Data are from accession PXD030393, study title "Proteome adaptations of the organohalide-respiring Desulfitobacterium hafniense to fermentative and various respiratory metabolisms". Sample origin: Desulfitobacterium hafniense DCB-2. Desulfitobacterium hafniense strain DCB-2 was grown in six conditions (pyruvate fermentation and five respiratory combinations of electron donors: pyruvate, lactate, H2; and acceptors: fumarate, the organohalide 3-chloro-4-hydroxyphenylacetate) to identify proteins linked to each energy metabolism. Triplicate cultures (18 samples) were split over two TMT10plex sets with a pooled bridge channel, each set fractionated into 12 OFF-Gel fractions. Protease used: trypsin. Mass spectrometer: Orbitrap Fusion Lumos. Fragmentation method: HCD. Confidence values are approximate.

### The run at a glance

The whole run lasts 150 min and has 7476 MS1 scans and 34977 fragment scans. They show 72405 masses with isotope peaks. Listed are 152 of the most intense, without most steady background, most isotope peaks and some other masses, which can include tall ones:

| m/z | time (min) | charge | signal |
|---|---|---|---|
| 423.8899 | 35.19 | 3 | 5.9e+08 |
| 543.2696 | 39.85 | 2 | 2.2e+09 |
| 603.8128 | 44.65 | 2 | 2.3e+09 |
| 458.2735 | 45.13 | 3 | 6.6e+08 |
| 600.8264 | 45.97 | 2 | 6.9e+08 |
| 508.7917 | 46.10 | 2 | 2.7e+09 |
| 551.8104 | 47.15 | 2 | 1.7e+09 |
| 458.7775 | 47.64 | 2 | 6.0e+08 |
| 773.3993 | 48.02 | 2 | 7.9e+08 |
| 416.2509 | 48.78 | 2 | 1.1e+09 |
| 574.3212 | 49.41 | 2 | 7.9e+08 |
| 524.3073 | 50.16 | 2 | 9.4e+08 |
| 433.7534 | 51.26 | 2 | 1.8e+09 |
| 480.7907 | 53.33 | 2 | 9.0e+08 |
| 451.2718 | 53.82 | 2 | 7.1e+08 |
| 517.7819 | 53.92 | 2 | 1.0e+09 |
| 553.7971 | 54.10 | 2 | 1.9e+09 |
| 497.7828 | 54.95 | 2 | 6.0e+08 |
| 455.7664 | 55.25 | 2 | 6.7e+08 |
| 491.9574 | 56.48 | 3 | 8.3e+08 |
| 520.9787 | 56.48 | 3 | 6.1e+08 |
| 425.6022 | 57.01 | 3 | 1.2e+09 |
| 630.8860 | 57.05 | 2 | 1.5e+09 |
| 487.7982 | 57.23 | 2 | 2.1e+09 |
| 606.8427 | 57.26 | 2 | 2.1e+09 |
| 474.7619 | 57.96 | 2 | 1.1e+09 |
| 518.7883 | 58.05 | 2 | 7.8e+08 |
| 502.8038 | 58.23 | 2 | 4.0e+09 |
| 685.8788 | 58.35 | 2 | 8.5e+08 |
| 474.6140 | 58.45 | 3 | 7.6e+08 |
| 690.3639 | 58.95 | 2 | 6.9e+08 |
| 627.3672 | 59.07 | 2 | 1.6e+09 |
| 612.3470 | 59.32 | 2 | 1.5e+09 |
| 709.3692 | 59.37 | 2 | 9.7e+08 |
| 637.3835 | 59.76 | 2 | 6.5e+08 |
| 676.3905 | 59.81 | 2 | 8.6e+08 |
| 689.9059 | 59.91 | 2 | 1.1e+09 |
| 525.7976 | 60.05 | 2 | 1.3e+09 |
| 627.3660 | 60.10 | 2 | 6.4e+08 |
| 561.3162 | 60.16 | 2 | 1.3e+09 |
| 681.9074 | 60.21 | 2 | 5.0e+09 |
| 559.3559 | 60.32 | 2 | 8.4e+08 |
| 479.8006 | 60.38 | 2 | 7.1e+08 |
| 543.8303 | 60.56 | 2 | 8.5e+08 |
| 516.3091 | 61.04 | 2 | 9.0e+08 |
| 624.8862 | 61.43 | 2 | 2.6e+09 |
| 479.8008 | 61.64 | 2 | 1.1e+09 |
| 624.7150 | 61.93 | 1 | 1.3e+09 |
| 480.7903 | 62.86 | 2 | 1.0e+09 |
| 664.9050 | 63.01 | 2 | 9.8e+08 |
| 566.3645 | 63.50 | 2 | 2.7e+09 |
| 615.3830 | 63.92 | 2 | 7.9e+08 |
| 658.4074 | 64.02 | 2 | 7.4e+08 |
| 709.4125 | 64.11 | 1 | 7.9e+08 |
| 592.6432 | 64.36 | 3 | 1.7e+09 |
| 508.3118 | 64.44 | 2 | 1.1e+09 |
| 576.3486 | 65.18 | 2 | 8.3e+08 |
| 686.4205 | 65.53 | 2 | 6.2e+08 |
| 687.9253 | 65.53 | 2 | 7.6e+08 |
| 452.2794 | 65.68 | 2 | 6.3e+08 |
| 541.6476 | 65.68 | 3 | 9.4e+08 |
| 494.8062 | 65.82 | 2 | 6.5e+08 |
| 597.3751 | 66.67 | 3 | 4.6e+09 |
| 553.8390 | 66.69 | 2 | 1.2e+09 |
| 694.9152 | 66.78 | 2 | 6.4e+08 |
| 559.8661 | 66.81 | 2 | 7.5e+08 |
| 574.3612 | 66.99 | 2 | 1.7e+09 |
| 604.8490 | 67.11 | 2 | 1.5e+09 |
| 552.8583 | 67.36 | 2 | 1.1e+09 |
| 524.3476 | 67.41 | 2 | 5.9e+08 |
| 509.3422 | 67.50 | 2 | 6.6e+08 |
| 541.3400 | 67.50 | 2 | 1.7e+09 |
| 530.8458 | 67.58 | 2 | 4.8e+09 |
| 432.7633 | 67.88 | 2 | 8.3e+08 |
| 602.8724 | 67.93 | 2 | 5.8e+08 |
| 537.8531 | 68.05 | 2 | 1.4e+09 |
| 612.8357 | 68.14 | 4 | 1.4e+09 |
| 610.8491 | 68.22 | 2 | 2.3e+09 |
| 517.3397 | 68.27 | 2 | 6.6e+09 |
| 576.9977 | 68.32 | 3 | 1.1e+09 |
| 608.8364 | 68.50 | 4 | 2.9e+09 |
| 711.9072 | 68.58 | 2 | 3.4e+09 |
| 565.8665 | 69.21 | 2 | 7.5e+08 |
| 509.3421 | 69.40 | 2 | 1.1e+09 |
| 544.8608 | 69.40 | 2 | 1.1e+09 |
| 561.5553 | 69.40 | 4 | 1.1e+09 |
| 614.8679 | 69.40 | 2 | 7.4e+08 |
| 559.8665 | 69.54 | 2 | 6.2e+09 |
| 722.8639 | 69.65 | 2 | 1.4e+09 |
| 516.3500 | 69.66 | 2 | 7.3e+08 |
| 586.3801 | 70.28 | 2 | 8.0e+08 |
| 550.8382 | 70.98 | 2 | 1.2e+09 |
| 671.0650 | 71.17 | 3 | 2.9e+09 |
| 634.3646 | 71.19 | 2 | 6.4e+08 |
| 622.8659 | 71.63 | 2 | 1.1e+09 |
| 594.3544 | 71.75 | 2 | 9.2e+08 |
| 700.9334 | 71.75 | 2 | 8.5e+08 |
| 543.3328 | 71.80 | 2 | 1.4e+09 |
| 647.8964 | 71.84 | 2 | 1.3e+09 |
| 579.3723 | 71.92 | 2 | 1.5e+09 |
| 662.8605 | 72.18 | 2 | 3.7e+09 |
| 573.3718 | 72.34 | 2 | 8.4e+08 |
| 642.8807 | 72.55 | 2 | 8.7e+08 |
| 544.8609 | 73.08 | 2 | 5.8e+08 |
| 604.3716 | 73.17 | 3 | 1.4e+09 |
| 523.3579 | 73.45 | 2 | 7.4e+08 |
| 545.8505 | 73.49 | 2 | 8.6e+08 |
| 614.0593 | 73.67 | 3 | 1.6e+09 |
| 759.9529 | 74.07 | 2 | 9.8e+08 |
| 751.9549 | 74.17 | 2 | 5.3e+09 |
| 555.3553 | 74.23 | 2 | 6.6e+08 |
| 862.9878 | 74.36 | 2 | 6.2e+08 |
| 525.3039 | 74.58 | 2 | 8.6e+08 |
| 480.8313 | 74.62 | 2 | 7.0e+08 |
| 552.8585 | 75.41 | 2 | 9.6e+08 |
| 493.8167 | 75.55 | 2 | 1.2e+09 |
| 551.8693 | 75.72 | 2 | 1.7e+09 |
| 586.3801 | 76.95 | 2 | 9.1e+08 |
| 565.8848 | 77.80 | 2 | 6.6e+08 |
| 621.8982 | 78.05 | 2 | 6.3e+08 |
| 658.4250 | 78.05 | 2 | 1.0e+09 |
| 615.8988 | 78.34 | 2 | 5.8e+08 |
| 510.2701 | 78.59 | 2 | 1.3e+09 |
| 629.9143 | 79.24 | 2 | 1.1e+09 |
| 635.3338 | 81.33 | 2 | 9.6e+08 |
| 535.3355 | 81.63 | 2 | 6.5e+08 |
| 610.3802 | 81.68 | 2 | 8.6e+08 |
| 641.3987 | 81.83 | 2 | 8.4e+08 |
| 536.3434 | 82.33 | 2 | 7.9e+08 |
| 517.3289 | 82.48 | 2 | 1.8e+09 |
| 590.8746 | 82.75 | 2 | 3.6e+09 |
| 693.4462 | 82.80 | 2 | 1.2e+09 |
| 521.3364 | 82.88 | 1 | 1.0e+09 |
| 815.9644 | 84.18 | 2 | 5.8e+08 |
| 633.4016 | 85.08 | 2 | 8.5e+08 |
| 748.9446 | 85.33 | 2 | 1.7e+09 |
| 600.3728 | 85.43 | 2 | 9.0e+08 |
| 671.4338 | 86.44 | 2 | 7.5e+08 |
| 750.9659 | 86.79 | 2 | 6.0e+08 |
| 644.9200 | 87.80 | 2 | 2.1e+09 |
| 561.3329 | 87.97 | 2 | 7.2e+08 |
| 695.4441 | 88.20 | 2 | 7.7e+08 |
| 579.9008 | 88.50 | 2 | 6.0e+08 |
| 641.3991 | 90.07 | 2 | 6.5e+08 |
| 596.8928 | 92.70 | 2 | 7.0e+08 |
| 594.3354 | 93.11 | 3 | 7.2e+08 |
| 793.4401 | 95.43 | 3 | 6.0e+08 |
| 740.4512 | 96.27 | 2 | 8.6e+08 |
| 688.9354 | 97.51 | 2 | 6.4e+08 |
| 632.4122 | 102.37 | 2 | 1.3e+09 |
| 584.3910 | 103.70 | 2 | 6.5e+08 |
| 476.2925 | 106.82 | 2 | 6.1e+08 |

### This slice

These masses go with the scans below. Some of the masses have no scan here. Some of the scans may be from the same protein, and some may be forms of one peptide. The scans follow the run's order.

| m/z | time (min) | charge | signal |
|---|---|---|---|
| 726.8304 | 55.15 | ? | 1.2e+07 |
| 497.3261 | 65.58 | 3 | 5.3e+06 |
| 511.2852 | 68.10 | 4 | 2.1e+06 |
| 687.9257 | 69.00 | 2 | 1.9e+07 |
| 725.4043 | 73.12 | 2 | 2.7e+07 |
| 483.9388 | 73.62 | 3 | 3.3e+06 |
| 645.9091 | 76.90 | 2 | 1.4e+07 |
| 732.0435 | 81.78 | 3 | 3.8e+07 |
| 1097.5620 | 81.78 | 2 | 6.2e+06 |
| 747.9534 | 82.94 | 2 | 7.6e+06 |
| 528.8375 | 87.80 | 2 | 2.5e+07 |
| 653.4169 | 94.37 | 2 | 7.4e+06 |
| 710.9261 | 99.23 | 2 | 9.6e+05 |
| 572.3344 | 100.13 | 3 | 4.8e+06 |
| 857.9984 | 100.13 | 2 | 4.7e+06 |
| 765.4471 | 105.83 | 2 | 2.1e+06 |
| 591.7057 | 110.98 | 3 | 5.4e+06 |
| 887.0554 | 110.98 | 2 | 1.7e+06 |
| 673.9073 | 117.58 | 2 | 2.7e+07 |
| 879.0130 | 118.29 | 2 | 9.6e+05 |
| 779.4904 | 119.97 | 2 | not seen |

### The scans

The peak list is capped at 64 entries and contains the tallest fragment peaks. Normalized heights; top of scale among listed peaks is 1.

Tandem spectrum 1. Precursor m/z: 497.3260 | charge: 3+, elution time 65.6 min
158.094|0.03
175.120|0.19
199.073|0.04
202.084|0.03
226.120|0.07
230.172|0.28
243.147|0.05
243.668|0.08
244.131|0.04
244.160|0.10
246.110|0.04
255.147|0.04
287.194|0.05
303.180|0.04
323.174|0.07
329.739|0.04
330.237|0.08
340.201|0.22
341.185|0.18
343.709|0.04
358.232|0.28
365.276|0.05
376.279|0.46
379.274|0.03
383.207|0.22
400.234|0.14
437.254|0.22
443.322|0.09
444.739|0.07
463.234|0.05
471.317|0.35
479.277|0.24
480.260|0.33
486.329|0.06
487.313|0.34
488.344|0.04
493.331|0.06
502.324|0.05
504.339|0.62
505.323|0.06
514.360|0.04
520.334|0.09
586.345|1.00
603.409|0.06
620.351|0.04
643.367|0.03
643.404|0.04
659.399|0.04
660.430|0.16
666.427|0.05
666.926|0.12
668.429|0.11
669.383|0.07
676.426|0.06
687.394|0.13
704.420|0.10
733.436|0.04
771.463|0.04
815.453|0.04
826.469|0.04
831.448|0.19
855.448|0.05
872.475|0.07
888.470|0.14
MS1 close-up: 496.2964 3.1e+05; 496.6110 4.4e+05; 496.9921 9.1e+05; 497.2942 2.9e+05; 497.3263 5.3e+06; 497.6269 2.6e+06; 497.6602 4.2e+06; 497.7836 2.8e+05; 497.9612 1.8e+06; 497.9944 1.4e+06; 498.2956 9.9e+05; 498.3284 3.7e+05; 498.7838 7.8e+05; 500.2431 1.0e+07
Explained peaks: 376.279 y1 +K[+229.1629], 505.323 y2 +E, 620.351 y3 +D, 733.436 y4 +L, 329.739 b2 2+ +[+229.1629]-K[+229.1629]A, 379.274 b3 2+ +V, 493.331 b5 2+ +LD, 487.313 y2-H2O, 244.160 y2-H2O 2+, 230.172 cleaved tag
Assignment: [+229.1629]-K[+229.1629]AVLDEK[+229.1629]
Probability: 65%
Other possibilities: [+229.1629]-K[+229.1629]LGIDEK[+229.1629] [25%]
More than one sequence is compatible with the scan.

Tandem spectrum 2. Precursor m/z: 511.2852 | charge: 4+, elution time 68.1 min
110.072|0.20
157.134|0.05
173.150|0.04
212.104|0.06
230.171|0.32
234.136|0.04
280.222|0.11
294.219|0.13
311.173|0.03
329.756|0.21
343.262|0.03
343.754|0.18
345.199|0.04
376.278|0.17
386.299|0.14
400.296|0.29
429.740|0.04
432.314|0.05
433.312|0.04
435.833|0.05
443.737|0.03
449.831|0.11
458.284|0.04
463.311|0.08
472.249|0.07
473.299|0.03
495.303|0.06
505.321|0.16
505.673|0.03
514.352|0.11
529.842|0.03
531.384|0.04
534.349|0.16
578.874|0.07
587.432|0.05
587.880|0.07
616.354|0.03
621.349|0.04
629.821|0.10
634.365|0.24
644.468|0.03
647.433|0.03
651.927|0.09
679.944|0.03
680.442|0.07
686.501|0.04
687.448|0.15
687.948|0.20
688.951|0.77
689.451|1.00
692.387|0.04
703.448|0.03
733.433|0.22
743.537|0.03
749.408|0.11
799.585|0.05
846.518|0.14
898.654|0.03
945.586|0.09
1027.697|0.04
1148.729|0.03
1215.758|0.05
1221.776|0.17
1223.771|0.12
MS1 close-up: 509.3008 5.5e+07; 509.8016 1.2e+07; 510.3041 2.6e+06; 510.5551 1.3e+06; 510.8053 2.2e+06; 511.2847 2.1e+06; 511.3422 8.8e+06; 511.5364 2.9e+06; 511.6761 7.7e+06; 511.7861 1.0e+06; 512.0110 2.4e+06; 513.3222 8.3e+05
Explained peaks: 376.278 y1 +K[+229.1629], 463.311 y2 +S, 534.349 y3 +A, 647.433 y4 +L, 345.199 b1 +[+229.1629]-D, 458.284 b2 +I, 621.349 b3 +Y, 692.387 b4 +A, 749.408 b5 +G, 443.737 b6 2+ +H, 472.249 b7 2+ +G, 629.821 b10 2+ +VTD, 110.072 imm. H, 230.171 cleaved tag
Assignment: [+229.1629]-DIYAGHGVTDHLASK[+229.1629]
Probability: 99%
Other possibilities: -
Another precursor seems to contribute: [+229.1629]-K[+229.1629]VLVEEK[+229.1629]/3 at m/z 511.34, with 505.321 y2, 634.365 y3, 686.501 b2, 733.433 y4, 799.585 b3, 846.518 y5, 898.654 b4, 945.586 y6, 1027.697 b5

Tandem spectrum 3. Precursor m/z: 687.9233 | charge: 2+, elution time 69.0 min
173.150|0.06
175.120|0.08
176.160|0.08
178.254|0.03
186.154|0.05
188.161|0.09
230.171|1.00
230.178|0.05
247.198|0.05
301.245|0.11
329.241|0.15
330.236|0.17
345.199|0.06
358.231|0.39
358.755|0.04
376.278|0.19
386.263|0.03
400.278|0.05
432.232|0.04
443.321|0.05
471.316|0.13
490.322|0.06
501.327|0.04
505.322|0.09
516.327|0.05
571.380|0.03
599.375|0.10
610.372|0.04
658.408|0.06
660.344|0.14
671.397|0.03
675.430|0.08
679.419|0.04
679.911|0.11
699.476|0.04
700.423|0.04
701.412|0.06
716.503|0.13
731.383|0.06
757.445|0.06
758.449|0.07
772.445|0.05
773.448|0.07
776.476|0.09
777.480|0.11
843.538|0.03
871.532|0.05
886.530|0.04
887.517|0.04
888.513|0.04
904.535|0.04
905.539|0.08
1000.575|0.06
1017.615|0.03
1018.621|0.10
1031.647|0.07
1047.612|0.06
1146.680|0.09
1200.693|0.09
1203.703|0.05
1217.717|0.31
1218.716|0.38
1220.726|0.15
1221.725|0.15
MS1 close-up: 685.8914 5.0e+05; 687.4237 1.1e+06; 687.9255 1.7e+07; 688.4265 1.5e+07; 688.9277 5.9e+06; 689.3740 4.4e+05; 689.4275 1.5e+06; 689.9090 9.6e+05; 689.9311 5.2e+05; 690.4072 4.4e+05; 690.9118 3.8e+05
Explained peaks: 376.278 y1 +K[+229.1629], 505.322 y2 +E, 675.430 y4 +GI, 776.476 y5 +T, 904.535 y6 +Q, 1017.615 y7 +I, 358.231 b1 +[+229.1629]-Q, 471.316 b2 +I, 599.375 b3 +Q, 700.423 b4 +T, 757.445 b5 +G, 658.408 y4-NH3, 886.530 y6-H2O, 887.517 y6-NH3, 330.236 a1, 443.321 a2, 571.380 a3, 230.171 cleaved tag
Assignment: [+229.1629]-QIQTGIEK[+229.1629]
Probability: 99%
Other possibilities: -
Another precursor seems to contribute: [+229.1629]-DSLDALK[+229.1629]R/2 at m/z 688.42, with 175.120 y1, 432.232 b2, 660.344 b4, 716.503 y4, 731.383 b5, 1031.647 y7

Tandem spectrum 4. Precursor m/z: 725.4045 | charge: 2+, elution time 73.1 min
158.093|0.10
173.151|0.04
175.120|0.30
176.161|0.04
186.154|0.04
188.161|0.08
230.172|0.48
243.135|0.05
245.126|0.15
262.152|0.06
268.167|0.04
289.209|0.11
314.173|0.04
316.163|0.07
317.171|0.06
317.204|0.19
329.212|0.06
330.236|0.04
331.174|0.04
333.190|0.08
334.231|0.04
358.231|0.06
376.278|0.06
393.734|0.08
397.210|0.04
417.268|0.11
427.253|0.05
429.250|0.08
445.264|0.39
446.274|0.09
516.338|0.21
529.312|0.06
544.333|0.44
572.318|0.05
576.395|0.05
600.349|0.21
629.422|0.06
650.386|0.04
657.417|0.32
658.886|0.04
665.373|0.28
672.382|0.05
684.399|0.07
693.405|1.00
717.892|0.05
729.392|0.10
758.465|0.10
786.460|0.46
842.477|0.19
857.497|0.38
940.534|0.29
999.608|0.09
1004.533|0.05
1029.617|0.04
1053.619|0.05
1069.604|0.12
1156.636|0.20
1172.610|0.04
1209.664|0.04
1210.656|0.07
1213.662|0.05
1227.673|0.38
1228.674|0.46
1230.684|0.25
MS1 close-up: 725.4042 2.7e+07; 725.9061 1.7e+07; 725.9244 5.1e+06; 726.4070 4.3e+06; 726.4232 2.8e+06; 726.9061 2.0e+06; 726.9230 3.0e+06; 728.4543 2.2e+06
Explained peaks: 175.120 y1 +R, 262.152 y2 +S, 333.190 y3 +A, 446.274 y4 +I, 317.204 b1 +[+229.1629]-S, 445.264 b2 +Q, 544.333 b3 +V, 657.417 b4 +L, 786.460 b5 +E, 857.497 b6 +A, 1004.533 b7 +M[+15.9949], 158.093 y1-NH3, 245.126 y2-NH3, 316.163 y3-NH3, 429.250 y4-NH3, 529.312 y5-CH4SO, 600.349 y6-CH4SO, 729.392 y7-CH4SO, 842.477 y8-CH4SO, 1069.604 y10-CH4SO, 427.253 b2-H2O, 940.534 b7-CH4SO, 1053.619 b8-CH4SO, 289.209 a1, 417.268 a2, 516.338 a3, 629.422 a4, 758.465 a5, 693.405 precursor-CH4SO 2+, 314.173 internal LEA, 230.172 cleaved tag
Assignment: [+229.1629]-SQVLEAM[+15.9949]IASR
Probability: 99%
Other possibilities: -

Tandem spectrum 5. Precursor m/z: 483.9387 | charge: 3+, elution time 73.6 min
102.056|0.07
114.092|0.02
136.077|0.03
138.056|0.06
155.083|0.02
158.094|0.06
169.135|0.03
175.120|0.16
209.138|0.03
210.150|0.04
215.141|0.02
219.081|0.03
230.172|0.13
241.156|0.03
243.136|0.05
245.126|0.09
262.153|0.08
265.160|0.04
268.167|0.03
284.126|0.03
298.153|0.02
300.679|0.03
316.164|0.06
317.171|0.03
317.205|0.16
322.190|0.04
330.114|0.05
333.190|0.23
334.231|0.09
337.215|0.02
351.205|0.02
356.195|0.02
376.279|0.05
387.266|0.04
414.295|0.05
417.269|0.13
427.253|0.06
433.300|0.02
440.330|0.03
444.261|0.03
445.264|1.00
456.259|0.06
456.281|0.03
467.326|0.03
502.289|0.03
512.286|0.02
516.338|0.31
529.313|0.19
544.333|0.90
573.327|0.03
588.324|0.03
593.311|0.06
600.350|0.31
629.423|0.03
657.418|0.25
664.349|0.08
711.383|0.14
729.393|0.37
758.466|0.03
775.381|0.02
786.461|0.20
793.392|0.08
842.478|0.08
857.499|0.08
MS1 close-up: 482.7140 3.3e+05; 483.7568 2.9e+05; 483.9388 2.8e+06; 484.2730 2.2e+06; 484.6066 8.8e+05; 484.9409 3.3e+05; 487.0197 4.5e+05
Same neutral mass as scan 4, at another charge and at about the same time. Recurring here: scan 4's b2, b3, b4, b5, b6, y1, y2 and y3.
Explained peaks: 175.120 y1 +R, 262.153 y2 +S, 333.190 y3 +A, 593.311 y5 +M[+15.9949]I, 664.349 y6 +A, 793.392 y7 +E, 317.205 b1 +[+229.1629]-S, 445.264 b2 +Q, 544.333 b3 +V, 657.418 b4 +L, 786.461 b5 +E, 857.499 b6 +A, 158.094 y1-NH3, 245.126 y2-NH3, 316.164 y3-NH3, 529.313 y5-CH4SO, 600.350 y6-CH4SO, 729.393 y7-CH4SO, 775.381 y7-H2O, 842.478 y8-CH4SO, 427.253 b2-H2O, 417.269 a2, 516.338 a3, 629.423 a4, 758.466 a5, 215.141 internal LE-CO, 219.081 internal AM[+15.9949], 243.136 internal LE, 102.056 imm. E, 230.172 cleaved tag
Assignment: [+229.1629]-SQVLEAM[+15.9949]IASR
Probability: 99%
Other possibilities: -

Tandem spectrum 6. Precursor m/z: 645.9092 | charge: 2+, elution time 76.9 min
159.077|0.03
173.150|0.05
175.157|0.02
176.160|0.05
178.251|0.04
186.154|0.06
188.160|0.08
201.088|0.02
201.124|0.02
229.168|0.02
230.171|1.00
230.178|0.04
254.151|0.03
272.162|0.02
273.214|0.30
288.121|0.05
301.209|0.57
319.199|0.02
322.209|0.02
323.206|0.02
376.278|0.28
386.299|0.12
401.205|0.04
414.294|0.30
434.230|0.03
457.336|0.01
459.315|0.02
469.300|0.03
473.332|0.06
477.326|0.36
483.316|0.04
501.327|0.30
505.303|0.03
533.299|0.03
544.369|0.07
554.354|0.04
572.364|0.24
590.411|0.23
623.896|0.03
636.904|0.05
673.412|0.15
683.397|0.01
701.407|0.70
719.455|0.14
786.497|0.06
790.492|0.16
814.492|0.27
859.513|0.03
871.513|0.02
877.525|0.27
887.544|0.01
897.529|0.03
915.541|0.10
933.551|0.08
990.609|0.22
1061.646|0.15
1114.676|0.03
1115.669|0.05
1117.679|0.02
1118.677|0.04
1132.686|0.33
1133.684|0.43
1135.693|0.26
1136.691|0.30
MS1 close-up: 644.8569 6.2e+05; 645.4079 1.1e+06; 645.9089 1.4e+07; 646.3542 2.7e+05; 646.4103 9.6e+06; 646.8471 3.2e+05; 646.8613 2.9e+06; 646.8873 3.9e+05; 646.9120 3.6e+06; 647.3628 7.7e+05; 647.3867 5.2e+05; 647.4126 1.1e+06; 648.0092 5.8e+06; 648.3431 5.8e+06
Explained peaks: 376.278 y1 +K[+229.1629], 477.326 y2 +T, 590.411 y3 +I, 719.455 y4 +E, 790.492 y5 +A, 877.525 y6 +S, 990.609 y7 +L, 301.209 b1 +[+229.1629]-A, 414.294 b2 +L, 501.327 b3 +S, 572.364 b4 +A, 701.407 b5 +E, 814.492 b6 +I, 915.541 b7 +T, 459.315 y2-H2O, 859.513 y6-H2O, 483.316 b3-H2O, 554.354 b4-H2O, 683.397 b5-H2O, 897.529 b7-H2O, 273.214 a1, 386.299 a2, 473.332 a3, 544.369 a4, 673.412 a5, 786.497 a6, 887.544 a7, 636.904 precursor-H2O 2+, 159.077 internal SA, 201.088 internal AE, 201.124 internal LS, 254.151 internal LSA-H2O, 272.162 internal LSA, 288.121 internal SAE, 401.205 internal LSAE, 230.171 cleaved tag
Assignment: [+229.1629]-ALSAEITK[+229.1629]
Probability: 99%
Other possibilities: -

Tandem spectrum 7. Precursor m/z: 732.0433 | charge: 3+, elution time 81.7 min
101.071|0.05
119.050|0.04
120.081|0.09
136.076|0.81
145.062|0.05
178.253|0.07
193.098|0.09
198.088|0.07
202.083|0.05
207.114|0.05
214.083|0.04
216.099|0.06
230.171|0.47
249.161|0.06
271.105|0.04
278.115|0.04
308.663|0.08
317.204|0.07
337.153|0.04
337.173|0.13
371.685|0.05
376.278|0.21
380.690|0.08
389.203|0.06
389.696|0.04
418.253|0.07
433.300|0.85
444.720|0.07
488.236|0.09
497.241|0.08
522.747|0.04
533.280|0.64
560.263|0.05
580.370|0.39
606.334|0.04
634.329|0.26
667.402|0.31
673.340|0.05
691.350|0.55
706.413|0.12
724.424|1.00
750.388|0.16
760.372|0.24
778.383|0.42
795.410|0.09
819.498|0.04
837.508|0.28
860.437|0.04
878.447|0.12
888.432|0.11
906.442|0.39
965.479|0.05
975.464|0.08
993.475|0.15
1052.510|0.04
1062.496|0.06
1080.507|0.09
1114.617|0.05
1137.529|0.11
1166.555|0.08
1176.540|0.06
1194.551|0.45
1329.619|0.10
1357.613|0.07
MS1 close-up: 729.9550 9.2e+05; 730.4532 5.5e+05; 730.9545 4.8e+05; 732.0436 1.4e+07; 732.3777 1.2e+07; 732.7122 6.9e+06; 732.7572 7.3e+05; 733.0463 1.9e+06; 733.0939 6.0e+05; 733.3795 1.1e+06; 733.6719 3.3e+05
Explained peaks: 376.278 y1 +K[+229.1629], 433.300 y2 +G, 580.370 y3 +F, 667.402 y4 +S, 724.424 y5 +G, 837.508 y6 +L, 1114.617 y9 +GGY, 317.204 b1 +[+229.1629]-S, 418.253 b2 +T, 533.280 b3 +D, 634.329 b4 +T, 691.350 b5 +G, 778.383 b6 +S, 906.442 b7 +Q, 993.475 b8 +S, 1080.507 b9 +S, 1137.529 b10 +G, 1194.551 b11 +G, 1357.613 b12 +Y, 706.413 y5-H2O, 819.498 y6-H2O, 673.340 b5-H2O, 760.372 b6-H2O, 888.432 b7-H2O, 975.464 b8-H2O, 1062.496 b9-H2O, 1176.540 b11-H2O, 606.334 a4, 750.388 a6, 878.447 a7, 965.479 a8, 1052.510 a9, 1166.555 a11, 1329.619 a12, 145.062 internal GS, 198.088 internal SQ-H2O, 202.083 internal SGG, 216.099 internal SQ, 278.115 internal GGY, 101.071 imm. Q, 120.081 imm. F, 136.076 imm. Y, 230.171 cleaved tag
Assignment: [+229.1629]-STDTGSQSSGGYLGSFGK[+229.1629]
Probability: 99%
Other possibilities: -

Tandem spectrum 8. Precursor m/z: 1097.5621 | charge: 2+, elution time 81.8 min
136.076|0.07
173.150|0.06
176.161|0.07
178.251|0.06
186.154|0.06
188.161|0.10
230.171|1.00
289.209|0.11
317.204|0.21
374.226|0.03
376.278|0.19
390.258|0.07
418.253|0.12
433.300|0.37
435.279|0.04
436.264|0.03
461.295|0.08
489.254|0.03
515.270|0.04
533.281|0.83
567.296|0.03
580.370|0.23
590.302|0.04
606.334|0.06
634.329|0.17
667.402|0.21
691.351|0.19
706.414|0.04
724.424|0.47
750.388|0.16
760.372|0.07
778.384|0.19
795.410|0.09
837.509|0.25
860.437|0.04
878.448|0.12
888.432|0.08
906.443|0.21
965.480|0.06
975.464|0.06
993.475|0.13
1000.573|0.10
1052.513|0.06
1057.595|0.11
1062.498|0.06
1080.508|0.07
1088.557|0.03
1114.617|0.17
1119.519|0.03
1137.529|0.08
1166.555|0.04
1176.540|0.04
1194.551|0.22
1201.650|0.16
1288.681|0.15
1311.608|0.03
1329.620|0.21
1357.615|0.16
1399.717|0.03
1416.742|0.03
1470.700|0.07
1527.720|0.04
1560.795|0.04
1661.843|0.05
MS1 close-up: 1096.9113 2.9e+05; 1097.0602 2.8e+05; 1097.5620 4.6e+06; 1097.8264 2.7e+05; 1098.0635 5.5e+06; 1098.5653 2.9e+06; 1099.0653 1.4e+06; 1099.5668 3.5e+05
Same neutral mass as scan 7, in a different charge state and at about the same time. Recurring here: that scan's b12, y1, y2, y3, y4, y5, y6 and y9.
Explained peaks: 376.278 y1 +K[+229.1629], 433.300 y2 +G, 580.370 y3 +F, 667.402 y4 +S, 724.424 y5 +G, 837.509 y6 +L, 1000.573 y7 +Y, 1057.595 y8 +G, 1114.617 y9 +G, 1201.650 y10 +S, 1288.681 y11 +S, 1416.742 y12 +Q, 1560.795 y14 +GS, 1661.843 y15 +T, 317.204 b1 +[+229.1629]-S, 418.253 b2 +T, 533.281 b3 +D, 634.329 b4 +T, 691.351 b5 +G, 778.384 b6 +S, 906.443 b7 +Q, 993.475 b8 +S, 1080.508 b9 +S, 1137.529 b10 +G, 1194.551 b11 +G, 1357.615 b12 +Y, 1470.700 b13 +L, 1527.720 b14 +G, 706.414 y5-H2O, 1399.717 y12-NH3, 515.270 b3-H2O, 760.372 b6-H2O, 888.432 b7-H2O, 975.464 b8-H2O, 1062.498 b9-H2O, 1119.519 b10-H2O, 1176.540 b11-H2O, 289.209 a1, 390.258 a2, 606.334 a4, 750.388 a6, 878.448 a7, 965.480 a8, 1052.513 a9, 1166.555 a11, 1329.620 a12, 1088.557 precursor-H2O 2+, 136.076 imm. Y, 230.171 cleaved tag
Assignment: [+229.1629]-STDTGSQSSGGYLGSFGK[+229.1629]
Probability: 99%
Other possibilities: -

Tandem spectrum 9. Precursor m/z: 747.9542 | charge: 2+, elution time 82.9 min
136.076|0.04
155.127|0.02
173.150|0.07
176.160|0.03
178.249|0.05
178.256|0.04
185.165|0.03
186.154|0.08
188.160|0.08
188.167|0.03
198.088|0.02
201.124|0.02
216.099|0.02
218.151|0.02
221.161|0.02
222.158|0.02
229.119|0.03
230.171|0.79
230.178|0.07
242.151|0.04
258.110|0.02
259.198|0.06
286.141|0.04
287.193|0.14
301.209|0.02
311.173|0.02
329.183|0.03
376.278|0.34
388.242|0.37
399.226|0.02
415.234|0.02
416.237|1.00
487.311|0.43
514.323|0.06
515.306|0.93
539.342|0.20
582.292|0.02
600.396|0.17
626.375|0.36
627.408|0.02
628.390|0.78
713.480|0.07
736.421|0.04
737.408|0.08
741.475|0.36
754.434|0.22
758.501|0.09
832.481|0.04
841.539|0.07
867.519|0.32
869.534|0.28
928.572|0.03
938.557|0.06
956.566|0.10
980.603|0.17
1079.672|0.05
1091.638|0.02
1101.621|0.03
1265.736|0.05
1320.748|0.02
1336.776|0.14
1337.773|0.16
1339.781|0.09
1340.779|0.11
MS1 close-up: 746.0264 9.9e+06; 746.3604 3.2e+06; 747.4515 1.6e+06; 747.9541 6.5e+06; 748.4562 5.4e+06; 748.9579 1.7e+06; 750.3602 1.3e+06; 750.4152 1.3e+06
Explained peaks: 376.278 y1 +K[+229.1629], 539.342 y2 +Y, 626.375 y3 +S, 754.434 y4 +Q, 867.519 y5 +L, 980.603 y6 +I, 1079.672 y7 +V, 287.193 b1 +[+229.1629]-G, 416.237 b2 +E, 515.306 b3 +V, 628.390 b4 +I, 741.475 b5 +L, 869.534 b6 +Q, 956.566 b7 +S, 736.421 y4-H2O, 737.408 y4-NH3, 938.557 b7-H2O, 1101.621 b8-H2O, 259.198 a1, 388.242 a2, 487.311 a3, 600.396 a4, 713.480 a5, 841.539 a6, 928.572 a7, 198.088 internal QS-H2O, 201.124 internal EV-CO, 216.099 internal QS, 229.119 internal EV, 242.151 internal LQ, 311.173 internal LQS-H2O, 329.183 internal LQS, 136.076 imm. Y, 230.171 cleaved tag
Assignment: [+229.1629]-GEVILQSYK[+229.1629]
Probability: 99%
Other possibilities: -

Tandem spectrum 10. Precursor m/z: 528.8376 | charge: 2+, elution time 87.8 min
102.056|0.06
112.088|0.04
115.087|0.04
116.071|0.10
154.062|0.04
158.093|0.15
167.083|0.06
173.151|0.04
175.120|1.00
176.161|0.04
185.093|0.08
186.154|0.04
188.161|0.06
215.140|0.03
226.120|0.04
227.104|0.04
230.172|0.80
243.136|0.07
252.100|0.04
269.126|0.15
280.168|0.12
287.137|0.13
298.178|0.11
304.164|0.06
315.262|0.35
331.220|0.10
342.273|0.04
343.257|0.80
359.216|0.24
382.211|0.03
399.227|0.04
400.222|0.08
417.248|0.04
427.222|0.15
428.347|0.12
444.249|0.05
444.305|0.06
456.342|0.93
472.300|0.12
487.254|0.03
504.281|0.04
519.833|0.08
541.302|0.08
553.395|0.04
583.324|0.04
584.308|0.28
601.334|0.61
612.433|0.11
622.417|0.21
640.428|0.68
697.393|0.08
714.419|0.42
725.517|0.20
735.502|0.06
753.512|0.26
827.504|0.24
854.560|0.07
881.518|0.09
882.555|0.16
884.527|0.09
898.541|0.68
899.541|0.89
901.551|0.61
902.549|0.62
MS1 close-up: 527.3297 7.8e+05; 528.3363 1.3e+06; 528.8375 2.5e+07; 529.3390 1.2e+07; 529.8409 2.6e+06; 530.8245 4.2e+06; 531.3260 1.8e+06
Explained peaks: 175.120 y1 +R, 304.164 y2 +E, 417.248 y3 +L, 504.281 y4 +S, 601.334 y5 +P, 714.419 y6 +L, 343.257 b1 +[+229.1629]-L, 456.342 b2 +L, 553.395 b3 +P, 640.428 b4 +S, 753.512 b5 +L, 882.555 b6 +E, 158.093 y1-NH3, 287.137 y2-NH3, 400.222 y3-NH3, 487.254 y4-NH3, 583.324 y5-H2O, 584.308 y5-NH3, 697.393 y6-NH3, 622.417 b4-H2O, 735.502 b5-H2O, 315.262 a1, 428.347 a2, 612.433 a4, 725.517 a5, 854.560 a6, 519.833 precursor-H2O 2+, 167.083 internal PS-H2O, 185.093 internal PS, 215.140 internal LE-CO, 243.136 internal LE, 280.168 internal LPS-H2O, 298.178 internal LPS, 427.222 internal PSLE, 102.056 imm. E, 112.088 imm. R-NH3, 230.172 cleaved tag
Assignment: [+229.1629]-LLPSLER
Probability: 99%
Other possibilities: -

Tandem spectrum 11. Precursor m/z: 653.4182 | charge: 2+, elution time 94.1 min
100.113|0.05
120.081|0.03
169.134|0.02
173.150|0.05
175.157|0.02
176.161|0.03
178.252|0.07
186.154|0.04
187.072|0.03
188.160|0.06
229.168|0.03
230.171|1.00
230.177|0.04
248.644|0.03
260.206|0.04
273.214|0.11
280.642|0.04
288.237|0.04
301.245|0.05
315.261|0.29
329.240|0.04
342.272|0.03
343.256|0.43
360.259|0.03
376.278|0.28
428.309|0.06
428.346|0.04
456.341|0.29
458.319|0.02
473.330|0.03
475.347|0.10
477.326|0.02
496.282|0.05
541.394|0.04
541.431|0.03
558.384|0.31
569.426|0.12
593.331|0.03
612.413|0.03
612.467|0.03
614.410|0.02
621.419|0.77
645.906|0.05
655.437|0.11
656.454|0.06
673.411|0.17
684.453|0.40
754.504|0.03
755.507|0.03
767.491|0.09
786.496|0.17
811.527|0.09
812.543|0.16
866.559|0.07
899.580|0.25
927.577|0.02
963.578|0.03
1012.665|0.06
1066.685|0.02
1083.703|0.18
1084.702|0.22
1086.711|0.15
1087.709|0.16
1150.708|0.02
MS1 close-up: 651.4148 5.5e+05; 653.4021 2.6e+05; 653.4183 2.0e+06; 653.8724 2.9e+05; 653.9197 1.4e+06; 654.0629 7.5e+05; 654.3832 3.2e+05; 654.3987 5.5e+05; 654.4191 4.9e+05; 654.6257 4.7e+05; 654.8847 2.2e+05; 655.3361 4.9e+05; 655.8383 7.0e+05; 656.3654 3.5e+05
Explained peaks: 376.278 y1 +K[+229.1629], 475.347 y2 +V, 963.578 y6, 343.256 b1 +[+229.1629]-I, 456.341 b2 +L, 569.426 b3 +L, 684.453 b4 +D, 458.319 y2-NH3, 558.384 y3-CH4SO, 673.411 y4-CH4SO, 786.496 y5-CH4SO, 899.580 y6-CH4SO, 767.491 b5-CH4SO, 866.559 b6-CH4SO, 315.261 a1, 428.346 a2, 541.431 a3, 656.454 a4, 621.419 precursor-CH4SO 2+, 230.171 cleaved tag
Assignment: [+229.1629]-ILLDM[+15.9949]VK[+229.1629]
Probability: 99%
Other possibilities: -

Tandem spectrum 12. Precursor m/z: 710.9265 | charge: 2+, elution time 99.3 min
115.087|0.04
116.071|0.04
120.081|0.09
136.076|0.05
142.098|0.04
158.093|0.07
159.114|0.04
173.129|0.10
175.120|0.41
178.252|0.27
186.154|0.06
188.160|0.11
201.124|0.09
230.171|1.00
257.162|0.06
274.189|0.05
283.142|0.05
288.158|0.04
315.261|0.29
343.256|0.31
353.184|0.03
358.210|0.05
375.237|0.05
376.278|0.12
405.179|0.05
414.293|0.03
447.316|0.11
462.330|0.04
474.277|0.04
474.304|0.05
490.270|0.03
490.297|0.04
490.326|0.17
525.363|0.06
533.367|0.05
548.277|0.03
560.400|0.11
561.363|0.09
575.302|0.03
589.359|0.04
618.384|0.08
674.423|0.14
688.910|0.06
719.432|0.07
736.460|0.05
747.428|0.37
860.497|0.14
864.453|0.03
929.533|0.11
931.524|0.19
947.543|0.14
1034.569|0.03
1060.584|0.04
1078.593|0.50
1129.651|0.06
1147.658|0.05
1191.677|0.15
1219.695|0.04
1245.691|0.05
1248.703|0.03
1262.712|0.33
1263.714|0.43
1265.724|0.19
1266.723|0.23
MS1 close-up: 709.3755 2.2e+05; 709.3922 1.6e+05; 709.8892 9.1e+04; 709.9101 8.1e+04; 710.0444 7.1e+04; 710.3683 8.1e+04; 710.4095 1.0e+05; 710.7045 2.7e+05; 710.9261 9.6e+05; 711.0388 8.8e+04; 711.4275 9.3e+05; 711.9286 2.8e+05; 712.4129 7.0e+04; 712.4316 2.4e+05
Explained peaks: 175.120 y1 +R, 274.189 y2 +V, 375.237 y3 +T, 474.304 y4 +V, 674.423 y6 +LS, 931.524 y9 +AGE, 1078.593 y10 +F, 343.256 b1 +[+229.1629]-I, 490.326 b2 +F, 561.363 b3 +A, 618.384 b4 +G, 747.428 b5 +E, 947.543 b7 +LS, 1147.658 b9 +VT, 158.093 y1-NH3, 257.162 y2-NH3, 358.210 y3-NH3, 1060.584 y10-H2O, 929.533 b7-H2O, 1129.651 b9-H2O, 315.261 a1, 462.330 a2, 533.367 a3, 719.432 a5, 173.129 internal LS-CO, 201.124 internal LS, 288.158 internal SVT, 405.179 internal FAGE, 120.081 imm. F, 230.171 cleaved tag
Assignment: [+229.1629]-IFAGELSVTVR
Probability: 99%
Other possibilities: -

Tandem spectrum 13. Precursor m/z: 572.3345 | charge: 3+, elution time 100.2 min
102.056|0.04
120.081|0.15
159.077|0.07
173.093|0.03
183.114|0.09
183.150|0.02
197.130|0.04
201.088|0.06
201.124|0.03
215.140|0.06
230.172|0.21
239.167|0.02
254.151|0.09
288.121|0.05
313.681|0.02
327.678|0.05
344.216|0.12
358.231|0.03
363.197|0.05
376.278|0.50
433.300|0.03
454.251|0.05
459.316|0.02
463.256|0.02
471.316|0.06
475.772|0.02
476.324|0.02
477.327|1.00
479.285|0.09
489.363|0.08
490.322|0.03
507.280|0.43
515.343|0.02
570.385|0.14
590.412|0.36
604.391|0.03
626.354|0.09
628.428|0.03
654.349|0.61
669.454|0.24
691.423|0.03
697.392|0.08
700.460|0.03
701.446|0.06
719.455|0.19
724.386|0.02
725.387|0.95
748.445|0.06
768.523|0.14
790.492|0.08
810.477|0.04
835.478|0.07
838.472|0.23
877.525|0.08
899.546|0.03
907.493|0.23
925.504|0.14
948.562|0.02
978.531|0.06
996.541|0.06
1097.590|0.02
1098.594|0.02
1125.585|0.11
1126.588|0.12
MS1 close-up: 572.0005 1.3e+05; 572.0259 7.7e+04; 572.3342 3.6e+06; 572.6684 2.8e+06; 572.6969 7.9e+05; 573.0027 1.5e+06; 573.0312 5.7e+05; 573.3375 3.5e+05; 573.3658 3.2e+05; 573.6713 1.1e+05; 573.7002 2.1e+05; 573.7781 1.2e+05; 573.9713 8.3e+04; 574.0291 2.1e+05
Relative to scan 6, the neutral mass is about 424.18 Da heavier. Shared peaks include scan 6's y1, y2, y3, y4, y5 and y6. Moved by the same mass: that scan's b1 to 725.387 (b4 here), b2 to 838.472 (b5 here), b3 to 925.504 (b6 here), b4 to 996.541 (b7 here), b5 to 1125.585 (b8 here).
Explained peaks: 376.278 y1 +K[+229.1629], 477.327 y2 +T, 239.167 y2 2+, 590.412 y3 +I, 719.455 y4 +E, 790.492 y5 +A, 877.525 y6 +S, 344.216 b1 +[+229.1629]-N, 507.280 b2 +Y, 654.349 b3 +F, 725.387 b4 +A, 838.472 b5 +L, 925.504 b6 +S, 996.541 b7 +A, 1125.585 b8 +E, 459.316 y2-H2O, 701.446 y4-H2O, 907.493 b6-H2O, 978.531 b7-H2O, 479.285 a2, 626.354 a3, 697.392 a4, 810.477 a5, 1097.590 a8, 159.077 internal SA, 173.093 internal AE-CO, 183.114 internal LS-H2O, 197.130 internal IT-H2O, 201.088 internal AE, 201.124 internal LS, 215.140 internal IT, 288.121 internal SAE, 102.056 imm. E, 120.081 imm. F, 230.172 cleaved tag, 1098.594 a8 M+1, 1126.588 b8 M+1
Assignment: [+229.1629]-NYFALSAEITK[+229.1629]
Probability: 99%
Other possibilities: -
Another precursor seems to contribute: [+229.1629]-QIVVVLSGSDIK[+229.1629]/3 at m/z 572.70, with 471.316 b2, 489.363 y2, 570.385 b3, 604.391 y3, 669.454 b4, 691.423 y4, 748.445 y5, 768.523 b5, 835.478 y6, 948.562 y7

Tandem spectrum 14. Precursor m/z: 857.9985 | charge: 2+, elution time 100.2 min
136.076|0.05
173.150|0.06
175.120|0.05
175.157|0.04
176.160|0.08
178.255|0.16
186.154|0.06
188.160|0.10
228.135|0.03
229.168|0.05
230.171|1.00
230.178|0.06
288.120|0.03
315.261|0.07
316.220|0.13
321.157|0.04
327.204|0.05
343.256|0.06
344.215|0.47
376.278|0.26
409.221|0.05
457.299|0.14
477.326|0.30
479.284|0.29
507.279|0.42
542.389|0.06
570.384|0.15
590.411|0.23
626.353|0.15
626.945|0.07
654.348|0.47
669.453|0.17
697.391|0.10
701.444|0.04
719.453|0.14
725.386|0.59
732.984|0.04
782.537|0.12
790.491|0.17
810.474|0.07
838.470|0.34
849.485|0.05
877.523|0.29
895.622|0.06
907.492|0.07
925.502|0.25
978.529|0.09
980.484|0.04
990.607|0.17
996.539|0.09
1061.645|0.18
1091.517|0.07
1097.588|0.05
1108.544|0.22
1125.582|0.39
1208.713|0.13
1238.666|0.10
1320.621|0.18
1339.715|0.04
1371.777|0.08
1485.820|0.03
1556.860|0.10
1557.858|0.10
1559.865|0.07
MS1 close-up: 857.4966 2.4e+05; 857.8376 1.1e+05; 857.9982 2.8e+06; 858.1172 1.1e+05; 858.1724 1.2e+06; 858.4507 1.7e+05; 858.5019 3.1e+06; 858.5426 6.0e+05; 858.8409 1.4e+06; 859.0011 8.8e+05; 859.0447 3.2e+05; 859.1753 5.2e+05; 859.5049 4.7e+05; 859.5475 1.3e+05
The same neutral mass as scan 13, at another charge and at about the same time. The peaks in common include scan 13's b7, b8, y1, y2, y3, y4, y5 and y6.
Explained peaks: 376.278 y1 +K[+229.1629], 477.326 y2 +T, 590.411 y3 +I, 719.453 y4 +E, 790.491 y5 +A, 877.523 y6 +S, 990.607 y7 +L, 1061.645 y8 +A, 1208.713 y9 +F, 1371.777 y10 +Y, 344.215 b1 +[+229.1629]-N, 507.279 b2 +Y, 654.348 b3 +F, 725.386 b4 +A, 838.470 b5 +L, 925.502 b6 +S, 996.539 b7 +A, 1125.582 b8 +E, 1238.666 b9 +I, 1339.715 b10 +T, 701.444 y4-H2O, 907.492 b6-H2O, 978.529 b7-H2O, 316.220 a1, 479.284 a2, 626.353 a3, 697.391 a4, 810.474 a5, 1097.588 a8, 849.485 precursor-NH3 2+, 288.120 internal SAE, 136.076 imm. Y, 230.171 cleaved tag
Assignment: [+229.1629]-NYFALSAEITK[+229.1629]
Probability: 99%
Other possibilities: -

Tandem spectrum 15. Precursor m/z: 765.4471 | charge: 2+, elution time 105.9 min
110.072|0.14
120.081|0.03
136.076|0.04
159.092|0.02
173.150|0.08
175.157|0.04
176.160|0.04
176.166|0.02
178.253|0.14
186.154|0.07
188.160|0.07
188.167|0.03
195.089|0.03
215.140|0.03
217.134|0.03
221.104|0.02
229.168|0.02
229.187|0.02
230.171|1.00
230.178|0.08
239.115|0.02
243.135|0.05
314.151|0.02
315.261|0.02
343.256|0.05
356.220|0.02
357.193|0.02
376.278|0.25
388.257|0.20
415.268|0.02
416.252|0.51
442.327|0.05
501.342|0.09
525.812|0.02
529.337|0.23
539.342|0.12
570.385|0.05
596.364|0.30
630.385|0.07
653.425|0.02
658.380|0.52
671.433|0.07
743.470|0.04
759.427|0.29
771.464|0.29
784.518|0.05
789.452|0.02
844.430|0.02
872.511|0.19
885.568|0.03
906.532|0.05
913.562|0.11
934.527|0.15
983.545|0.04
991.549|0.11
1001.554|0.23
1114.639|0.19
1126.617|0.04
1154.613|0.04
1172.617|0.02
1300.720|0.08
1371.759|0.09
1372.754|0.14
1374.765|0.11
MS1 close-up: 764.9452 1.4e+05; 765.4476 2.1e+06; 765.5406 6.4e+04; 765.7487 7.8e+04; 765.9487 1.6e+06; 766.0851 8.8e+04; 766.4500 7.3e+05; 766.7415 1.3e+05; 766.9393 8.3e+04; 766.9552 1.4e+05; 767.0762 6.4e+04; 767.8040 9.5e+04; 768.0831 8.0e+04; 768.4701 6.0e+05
Explained peaks: 376.278 y1 +K[+229.1629], 539.342 y2 +Y, 596.364 y3 +G, 759.427 y4 +Y, 872.511 y5 +L, 1001.554 y6 +E, 1114.639 y7 +I, 416.252 b1 +[+229.1629]-W, 529.337 b2 +I, 658.380 b3 +E, 771.464 b4 +L, 934.527 b5 +Y, 991.549 b6 +G, 1154.613 b7 +Y, 983.545 y6-H2O, 388.257 a1, 501.342 a2, 630.385 a3, 743.470 a4, 906.532 a5, 1126.617 a7, 215.140 internal IE-CO, 243.135 internal IE, 356.220 internal IEL, 136.076 imm. Y, 159.092 imm. W, 230.171 cleaved tag
Assignment: [+229.1629]-WIELYGYK[+229.1629]
Probability: 99%
Other possibilities: -

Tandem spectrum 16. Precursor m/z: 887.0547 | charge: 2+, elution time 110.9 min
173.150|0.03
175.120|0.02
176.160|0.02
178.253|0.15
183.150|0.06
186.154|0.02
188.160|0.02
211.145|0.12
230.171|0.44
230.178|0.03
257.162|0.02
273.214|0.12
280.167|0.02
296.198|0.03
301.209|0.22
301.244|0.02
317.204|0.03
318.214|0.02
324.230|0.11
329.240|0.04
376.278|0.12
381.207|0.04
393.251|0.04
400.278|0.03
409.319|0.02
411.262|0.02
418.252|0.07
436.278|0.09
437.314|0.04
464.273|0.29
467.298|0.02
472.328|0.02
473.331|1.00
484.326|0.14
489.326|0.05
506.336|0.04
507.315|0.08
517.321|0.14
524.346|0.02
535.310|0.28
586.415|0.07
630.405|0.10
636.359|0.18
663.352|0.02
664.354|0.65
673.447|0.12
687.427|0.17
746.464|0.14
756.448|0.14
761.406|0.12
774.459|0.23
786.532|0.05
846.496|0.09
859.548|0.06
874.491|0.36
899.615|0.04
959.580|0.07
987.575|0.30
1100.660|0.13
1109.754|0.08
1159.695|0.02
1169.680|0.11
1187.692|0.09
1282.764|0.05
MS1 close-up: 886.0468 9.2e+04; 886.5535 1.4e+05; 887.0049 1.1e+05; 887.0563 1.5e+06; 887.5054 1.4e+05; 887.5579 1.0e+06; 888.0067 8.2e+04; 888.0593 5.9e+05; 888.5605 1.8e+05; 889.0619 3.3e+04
Explained peaks: 376.278 y1 +K[+229.1629], 473.331 y2 +P, 586.415 y3 +I, 673.447 y4 +S, 786.532 y5 +I, 899.615 y6 +L, 1109.754 y8 +PL, 301.209 b1 +[+229.1629]-A, 464.273 b2 +Y, 535.310 b3 +A, 664.354 b4 +E, 761.406 b5 +P, 874.491 b6 +L, 987.575 b7 +L, 1100.660 b8 +I, 1187.692 b9 +S, 1169.680 b9-H2O, 1282.764 b10-H2O, 273.214 a1, 436.278 a2, 507.315 a3, 636.359 a4, 846.496 a6, 959.580 a7, 1159.695 a9, 183.150 internal PL-CO, 211.145 internal PL, 324.230 internal PLL, 411.262 internal ISIP, 437.314 internal PLLI, 524.346 internal PLLIS, 230.171 cleaved tag
Assignment: [+229.1629]-AYAEPLLISIPK[+229.1629]
Probability: 99%
Other possibilities: -

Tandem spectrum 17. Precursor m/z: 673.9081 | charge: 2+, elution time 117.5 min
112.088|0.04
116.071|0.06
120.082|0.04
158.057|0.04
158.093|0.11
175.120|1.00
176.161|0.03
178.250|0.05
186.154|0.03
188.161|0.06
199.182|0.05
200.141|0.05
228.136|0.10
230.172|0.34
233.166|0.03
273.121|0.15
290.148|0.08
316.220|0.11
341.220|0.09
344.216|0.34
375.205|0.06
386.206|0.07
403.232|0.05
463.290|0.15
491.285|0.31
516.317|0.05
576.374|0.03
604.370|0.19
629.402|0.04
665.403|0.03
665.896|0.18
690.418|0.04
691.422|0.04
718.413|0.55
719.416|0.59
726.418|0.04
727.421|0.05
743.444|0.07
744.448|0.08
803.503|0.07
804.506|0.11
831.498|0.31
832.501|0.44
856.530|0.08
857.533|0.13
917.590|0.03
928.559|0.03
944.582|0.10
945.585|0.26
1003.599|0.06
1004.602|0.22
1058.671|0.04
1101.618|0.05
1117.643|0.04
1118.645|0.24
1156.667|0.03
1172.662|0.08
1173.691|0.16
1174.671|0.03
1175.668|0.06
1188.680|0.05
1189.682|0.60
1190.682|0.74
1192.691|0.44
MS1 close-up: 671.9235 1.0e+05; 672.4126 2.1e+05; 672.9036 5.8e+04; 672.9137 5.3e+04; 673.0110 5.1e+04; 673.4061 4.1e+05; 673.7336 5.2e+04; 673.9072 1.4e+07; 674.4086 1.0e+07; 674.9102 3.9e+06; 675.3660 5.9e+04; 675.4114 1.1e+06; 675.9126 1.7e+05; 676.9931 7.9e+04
Explained peaks: 175.120 y1 +R, 290.148 y2 +D, 403.232 y3 +I, 516.317 y4 +L, 629.402 y5 +L, 743.444 y6 +N, 856.530 y7 +L, 1003.599 y8 +F, 344.216 b1 +[+229.1629]-N, 491.285 b2 +F, 604.370 b3 +L, 718.413 b4 +N, 831.498 b5 +L, 944.582 b6 +L, 158.093 y1-NH3, 273.121 y2-NH3, 386.206 y3-NH3, 726.418 y6-NH3, 316.220 a1, 463.290 a2, 576.374 a3, 690.418 a4, 803.503 a5, 200.141 internal LN-CO, 228.136 internal LN, 341.220 internal LNL, 375.205 internal FLN, 112.088 imm. R-NH3, 120.082 imm. F, 230.172 cleaved tag
Assignment: [+229.1629]-NFLNLLIDR
Probability: 99%
Other possibilities: -

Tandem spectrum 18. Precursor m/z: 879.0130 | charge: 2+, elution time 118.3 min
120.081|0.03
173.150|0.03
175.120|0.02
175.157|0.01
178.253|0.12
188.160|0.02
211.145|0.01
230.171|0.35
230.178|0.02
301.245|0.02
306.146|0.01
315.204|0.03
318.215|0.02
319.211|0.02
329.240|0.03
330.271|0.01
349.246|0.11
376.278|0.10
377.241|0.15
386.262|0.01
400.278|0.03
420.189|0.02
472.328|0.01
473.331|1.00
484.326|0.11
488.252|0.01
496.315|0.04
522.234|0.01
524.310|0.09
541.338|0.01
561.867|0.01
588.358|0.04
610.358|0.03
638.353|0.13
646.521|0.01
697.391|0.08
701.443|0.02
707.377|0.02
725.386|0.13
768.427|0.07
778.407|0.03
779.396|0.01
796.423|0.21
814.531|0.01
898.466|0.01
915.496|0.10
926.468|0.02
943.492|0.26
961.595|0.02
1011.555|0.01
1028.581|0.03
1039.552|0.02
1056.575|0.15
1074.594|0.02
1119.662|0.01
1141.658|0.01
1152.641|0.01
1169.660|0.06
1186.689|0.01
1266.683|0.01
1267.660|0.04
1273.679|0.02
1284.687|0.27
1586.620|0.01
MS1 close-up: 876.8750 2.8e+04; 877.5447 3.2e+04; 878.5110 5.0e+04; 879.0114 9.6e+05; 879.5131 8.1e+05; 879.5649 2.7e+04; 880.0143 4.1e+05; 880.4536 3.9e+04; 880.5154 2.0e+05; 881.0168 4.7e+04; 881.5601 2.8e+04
Explained peaks: 376.278 y1 +K[+229.1629], 473.331 y2 +P, 588.358 y3 +D, 701.443 y4 +I, 814.531 y5 +L, 961.595 y6 +F, 1119.662 y8 +SA, 377.241 b1 +[+229.1629]-F, 524.310 b2 +F, 638.353 b3 +N, 725.386 b4 +S, 796.423 b5 +A, 943.492 b6 +F, 1056.575 b7 +L, 1169.660 b8 +I, 1284.687 b9 +D, 707.377 b4-H2O, 778.407 b5-H2O, 779.396 b5-NH3, 926.468 b6-NH3, 1039.552 b7-NH3, 1152.641 b8-NH3, 1266.683 b9-H2O, 1267.660 b9-NH3, 349.246 a1, 496.315 a2, 610.358 a3, 697.391 a4, 768.427 a5, 915.496 a6, 1028.581 a7, 1141.658 a8, 306.146 internal SAF, 420.189 internal FNSA, 120.081 imm. F, 230.171 cleaved tag
Assignment: [+229.1629]-FFNSAFLIDPK[+229.1629]
Probability: 99%
Other possibilities: -

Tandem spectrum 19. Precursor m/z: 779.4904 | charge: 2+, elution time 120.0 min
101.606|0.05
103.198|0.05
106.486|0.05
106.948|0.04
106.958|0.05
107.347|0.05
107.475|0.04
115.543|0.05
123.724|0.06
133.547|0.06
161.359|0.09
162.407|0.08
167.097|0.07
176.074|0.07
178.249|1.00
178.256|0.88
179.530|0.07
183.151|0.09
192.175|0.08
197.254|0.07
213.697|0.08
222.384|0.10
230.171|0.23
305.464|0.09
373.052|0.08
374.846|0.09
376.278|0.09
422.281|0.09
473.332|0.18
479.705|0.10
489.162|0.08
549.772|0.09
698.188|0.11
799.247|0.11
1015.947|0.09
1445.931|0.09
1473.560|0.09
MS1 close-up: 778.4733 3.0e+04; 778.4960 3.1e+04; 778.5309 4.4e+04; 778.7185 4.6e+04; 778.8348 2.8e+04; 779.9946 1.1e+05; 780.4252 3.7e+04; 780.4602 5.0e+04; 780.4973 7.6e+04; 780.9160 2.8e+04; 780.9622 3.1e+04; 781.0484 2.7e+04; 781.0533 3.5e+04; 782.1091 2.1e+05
Explained peaks: no assignments
Assignment: unassigned

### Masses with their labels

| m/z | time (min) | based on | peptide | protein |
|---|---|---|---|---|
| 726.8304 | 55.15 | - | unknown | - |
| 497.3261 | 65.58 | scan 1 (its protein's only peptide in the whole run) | [+229.1629]-K[+229.1629]AVLDEK[+229.1629] (uncertain) | Transposase (B8FR56), if the peptide is right (rests on one peptide) |
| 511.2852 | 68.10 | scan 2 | [+229.1629]-DIYAGHGVTDHLASK[+229.1629] | deoB |
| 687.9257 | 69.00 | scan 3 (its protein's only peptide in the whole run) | [+229.1629]-QIQTGIEK[+229.1629] | Cobalamin B12-binding domain protein (B8FPC9) (rests on one peptide) |
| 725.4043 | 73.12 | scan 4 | [+229.1629]-SQVLEAM[+15.9949]IASR | peptidylprolyl isomerase (B8FZB8) |
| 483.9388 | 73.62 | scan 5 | [+229.1629]-SQVLEAM[+15.9949]IASR | peptidylprolyl isomerase (B8FZB8) |
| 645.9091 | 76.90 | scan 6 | [+229.1629]-ALSAEITK[+229.1629] | peptidylprolyl isomerase (B8FZB8) |
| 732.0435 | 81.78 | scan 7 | [+229.1629]-STDTGSQSSGGYLGSFGK[+229.1629] | peptidylprolyl isomerase (B8FZB8) |
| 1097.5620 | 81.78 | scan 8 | [+229.1629]-STDTGSQSSGGYLGSFGK[+229.1629] | peptidylprolyl isomerase (B8FZB8) |
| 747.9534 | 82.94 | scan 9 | [+229.1629]-GEVILQSYK[+229.1629] | Nitrilase/cyanide hydratase and apolipoprotein N-acyltransferase (B8G0V2) |
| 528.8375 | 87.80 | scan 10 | [+229.1629]-LLPSLER | Phosphoribulokinase/uridine kinase (B8G016) |
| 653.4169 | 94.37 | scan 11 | [+229.1629]-ILLDM[+15.9949]VK[+229.1629] | deoB |
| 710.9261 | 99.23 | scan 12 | [+229.1629]-IFAGELSVTVR | atpH |
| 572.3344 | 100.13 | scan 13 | [+229.1629]-NYFALSAEITK[+229.1629] | peptidylprolyl isomerase (B8FZB8) |
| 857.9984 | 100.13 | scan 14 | [+229.1629]-NYFALSAEITK[+229.1629] | peptidylprolyl isomerase (B8FZB8) |
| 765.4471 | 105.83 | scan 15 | [+229.1629]-WIELYGYK[+229.1629] | Nitrilase/cyanide hydratase and apolipoprotein N-acyltransferase (B8G0V2) |
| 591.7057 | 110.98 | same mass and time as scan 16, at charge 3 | [+229.1629]-AYAEPLLISIPK[+229.1629] | Phosphoribulokinase/uridine kinase (B8G016) |
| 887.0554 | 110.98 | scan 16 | [+229.1629]-AYAEPLLISIPK[+229.1629] | Phosphoribulokinase/uridine kinase (B8G016) |
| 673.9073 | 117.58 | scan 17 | [+229.1629]-NFLNLLIDR | atpH |
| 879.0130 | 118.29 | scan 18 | [+229.1629]-FFNSAFLIDPK[+229.1629] | Nitrilase/cyanide hydratase and apolipoprotein N-acyltransferase (B8G0V2) |
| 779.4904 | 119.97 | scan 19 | unknown | - |

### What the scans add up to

- Scans 2 and 11: 2 peptides of Phosphopentomutase (deoB, B8FPN5). These scans cover residues 219-225 and 239-253 of its 388 residues.
- Scans 4, 5, 6, 7, 8, 13 and 14: 4 peptides of peptidylprolyl isomerase (Dhaf_0132, B8FZB8). These scans cover residues 75-85, 136-146 and 207-224 of its 315 residues.
- Scans 9, 15 and 18: 3 peptides of Nitrilase/cyanide hydratase and apolipoprotein N-acyltransferase (Dhaf_0304, B8G0V2). These scans cover residues 114-133 and 152-159 of its 356 residues.
- Scans 10 and 16: 2 peptides of Phosphoribulokinase/uridine kinase (Dhaf_3054, B8G016). These scans cover residues 318-324 and 410-421 of its 462 residues.
- Scans 12 and 17: 2 peptides of ATP synthase subunit delta (atpH, B8FZ37). These scans cover residues 64-83 of its 178 residues.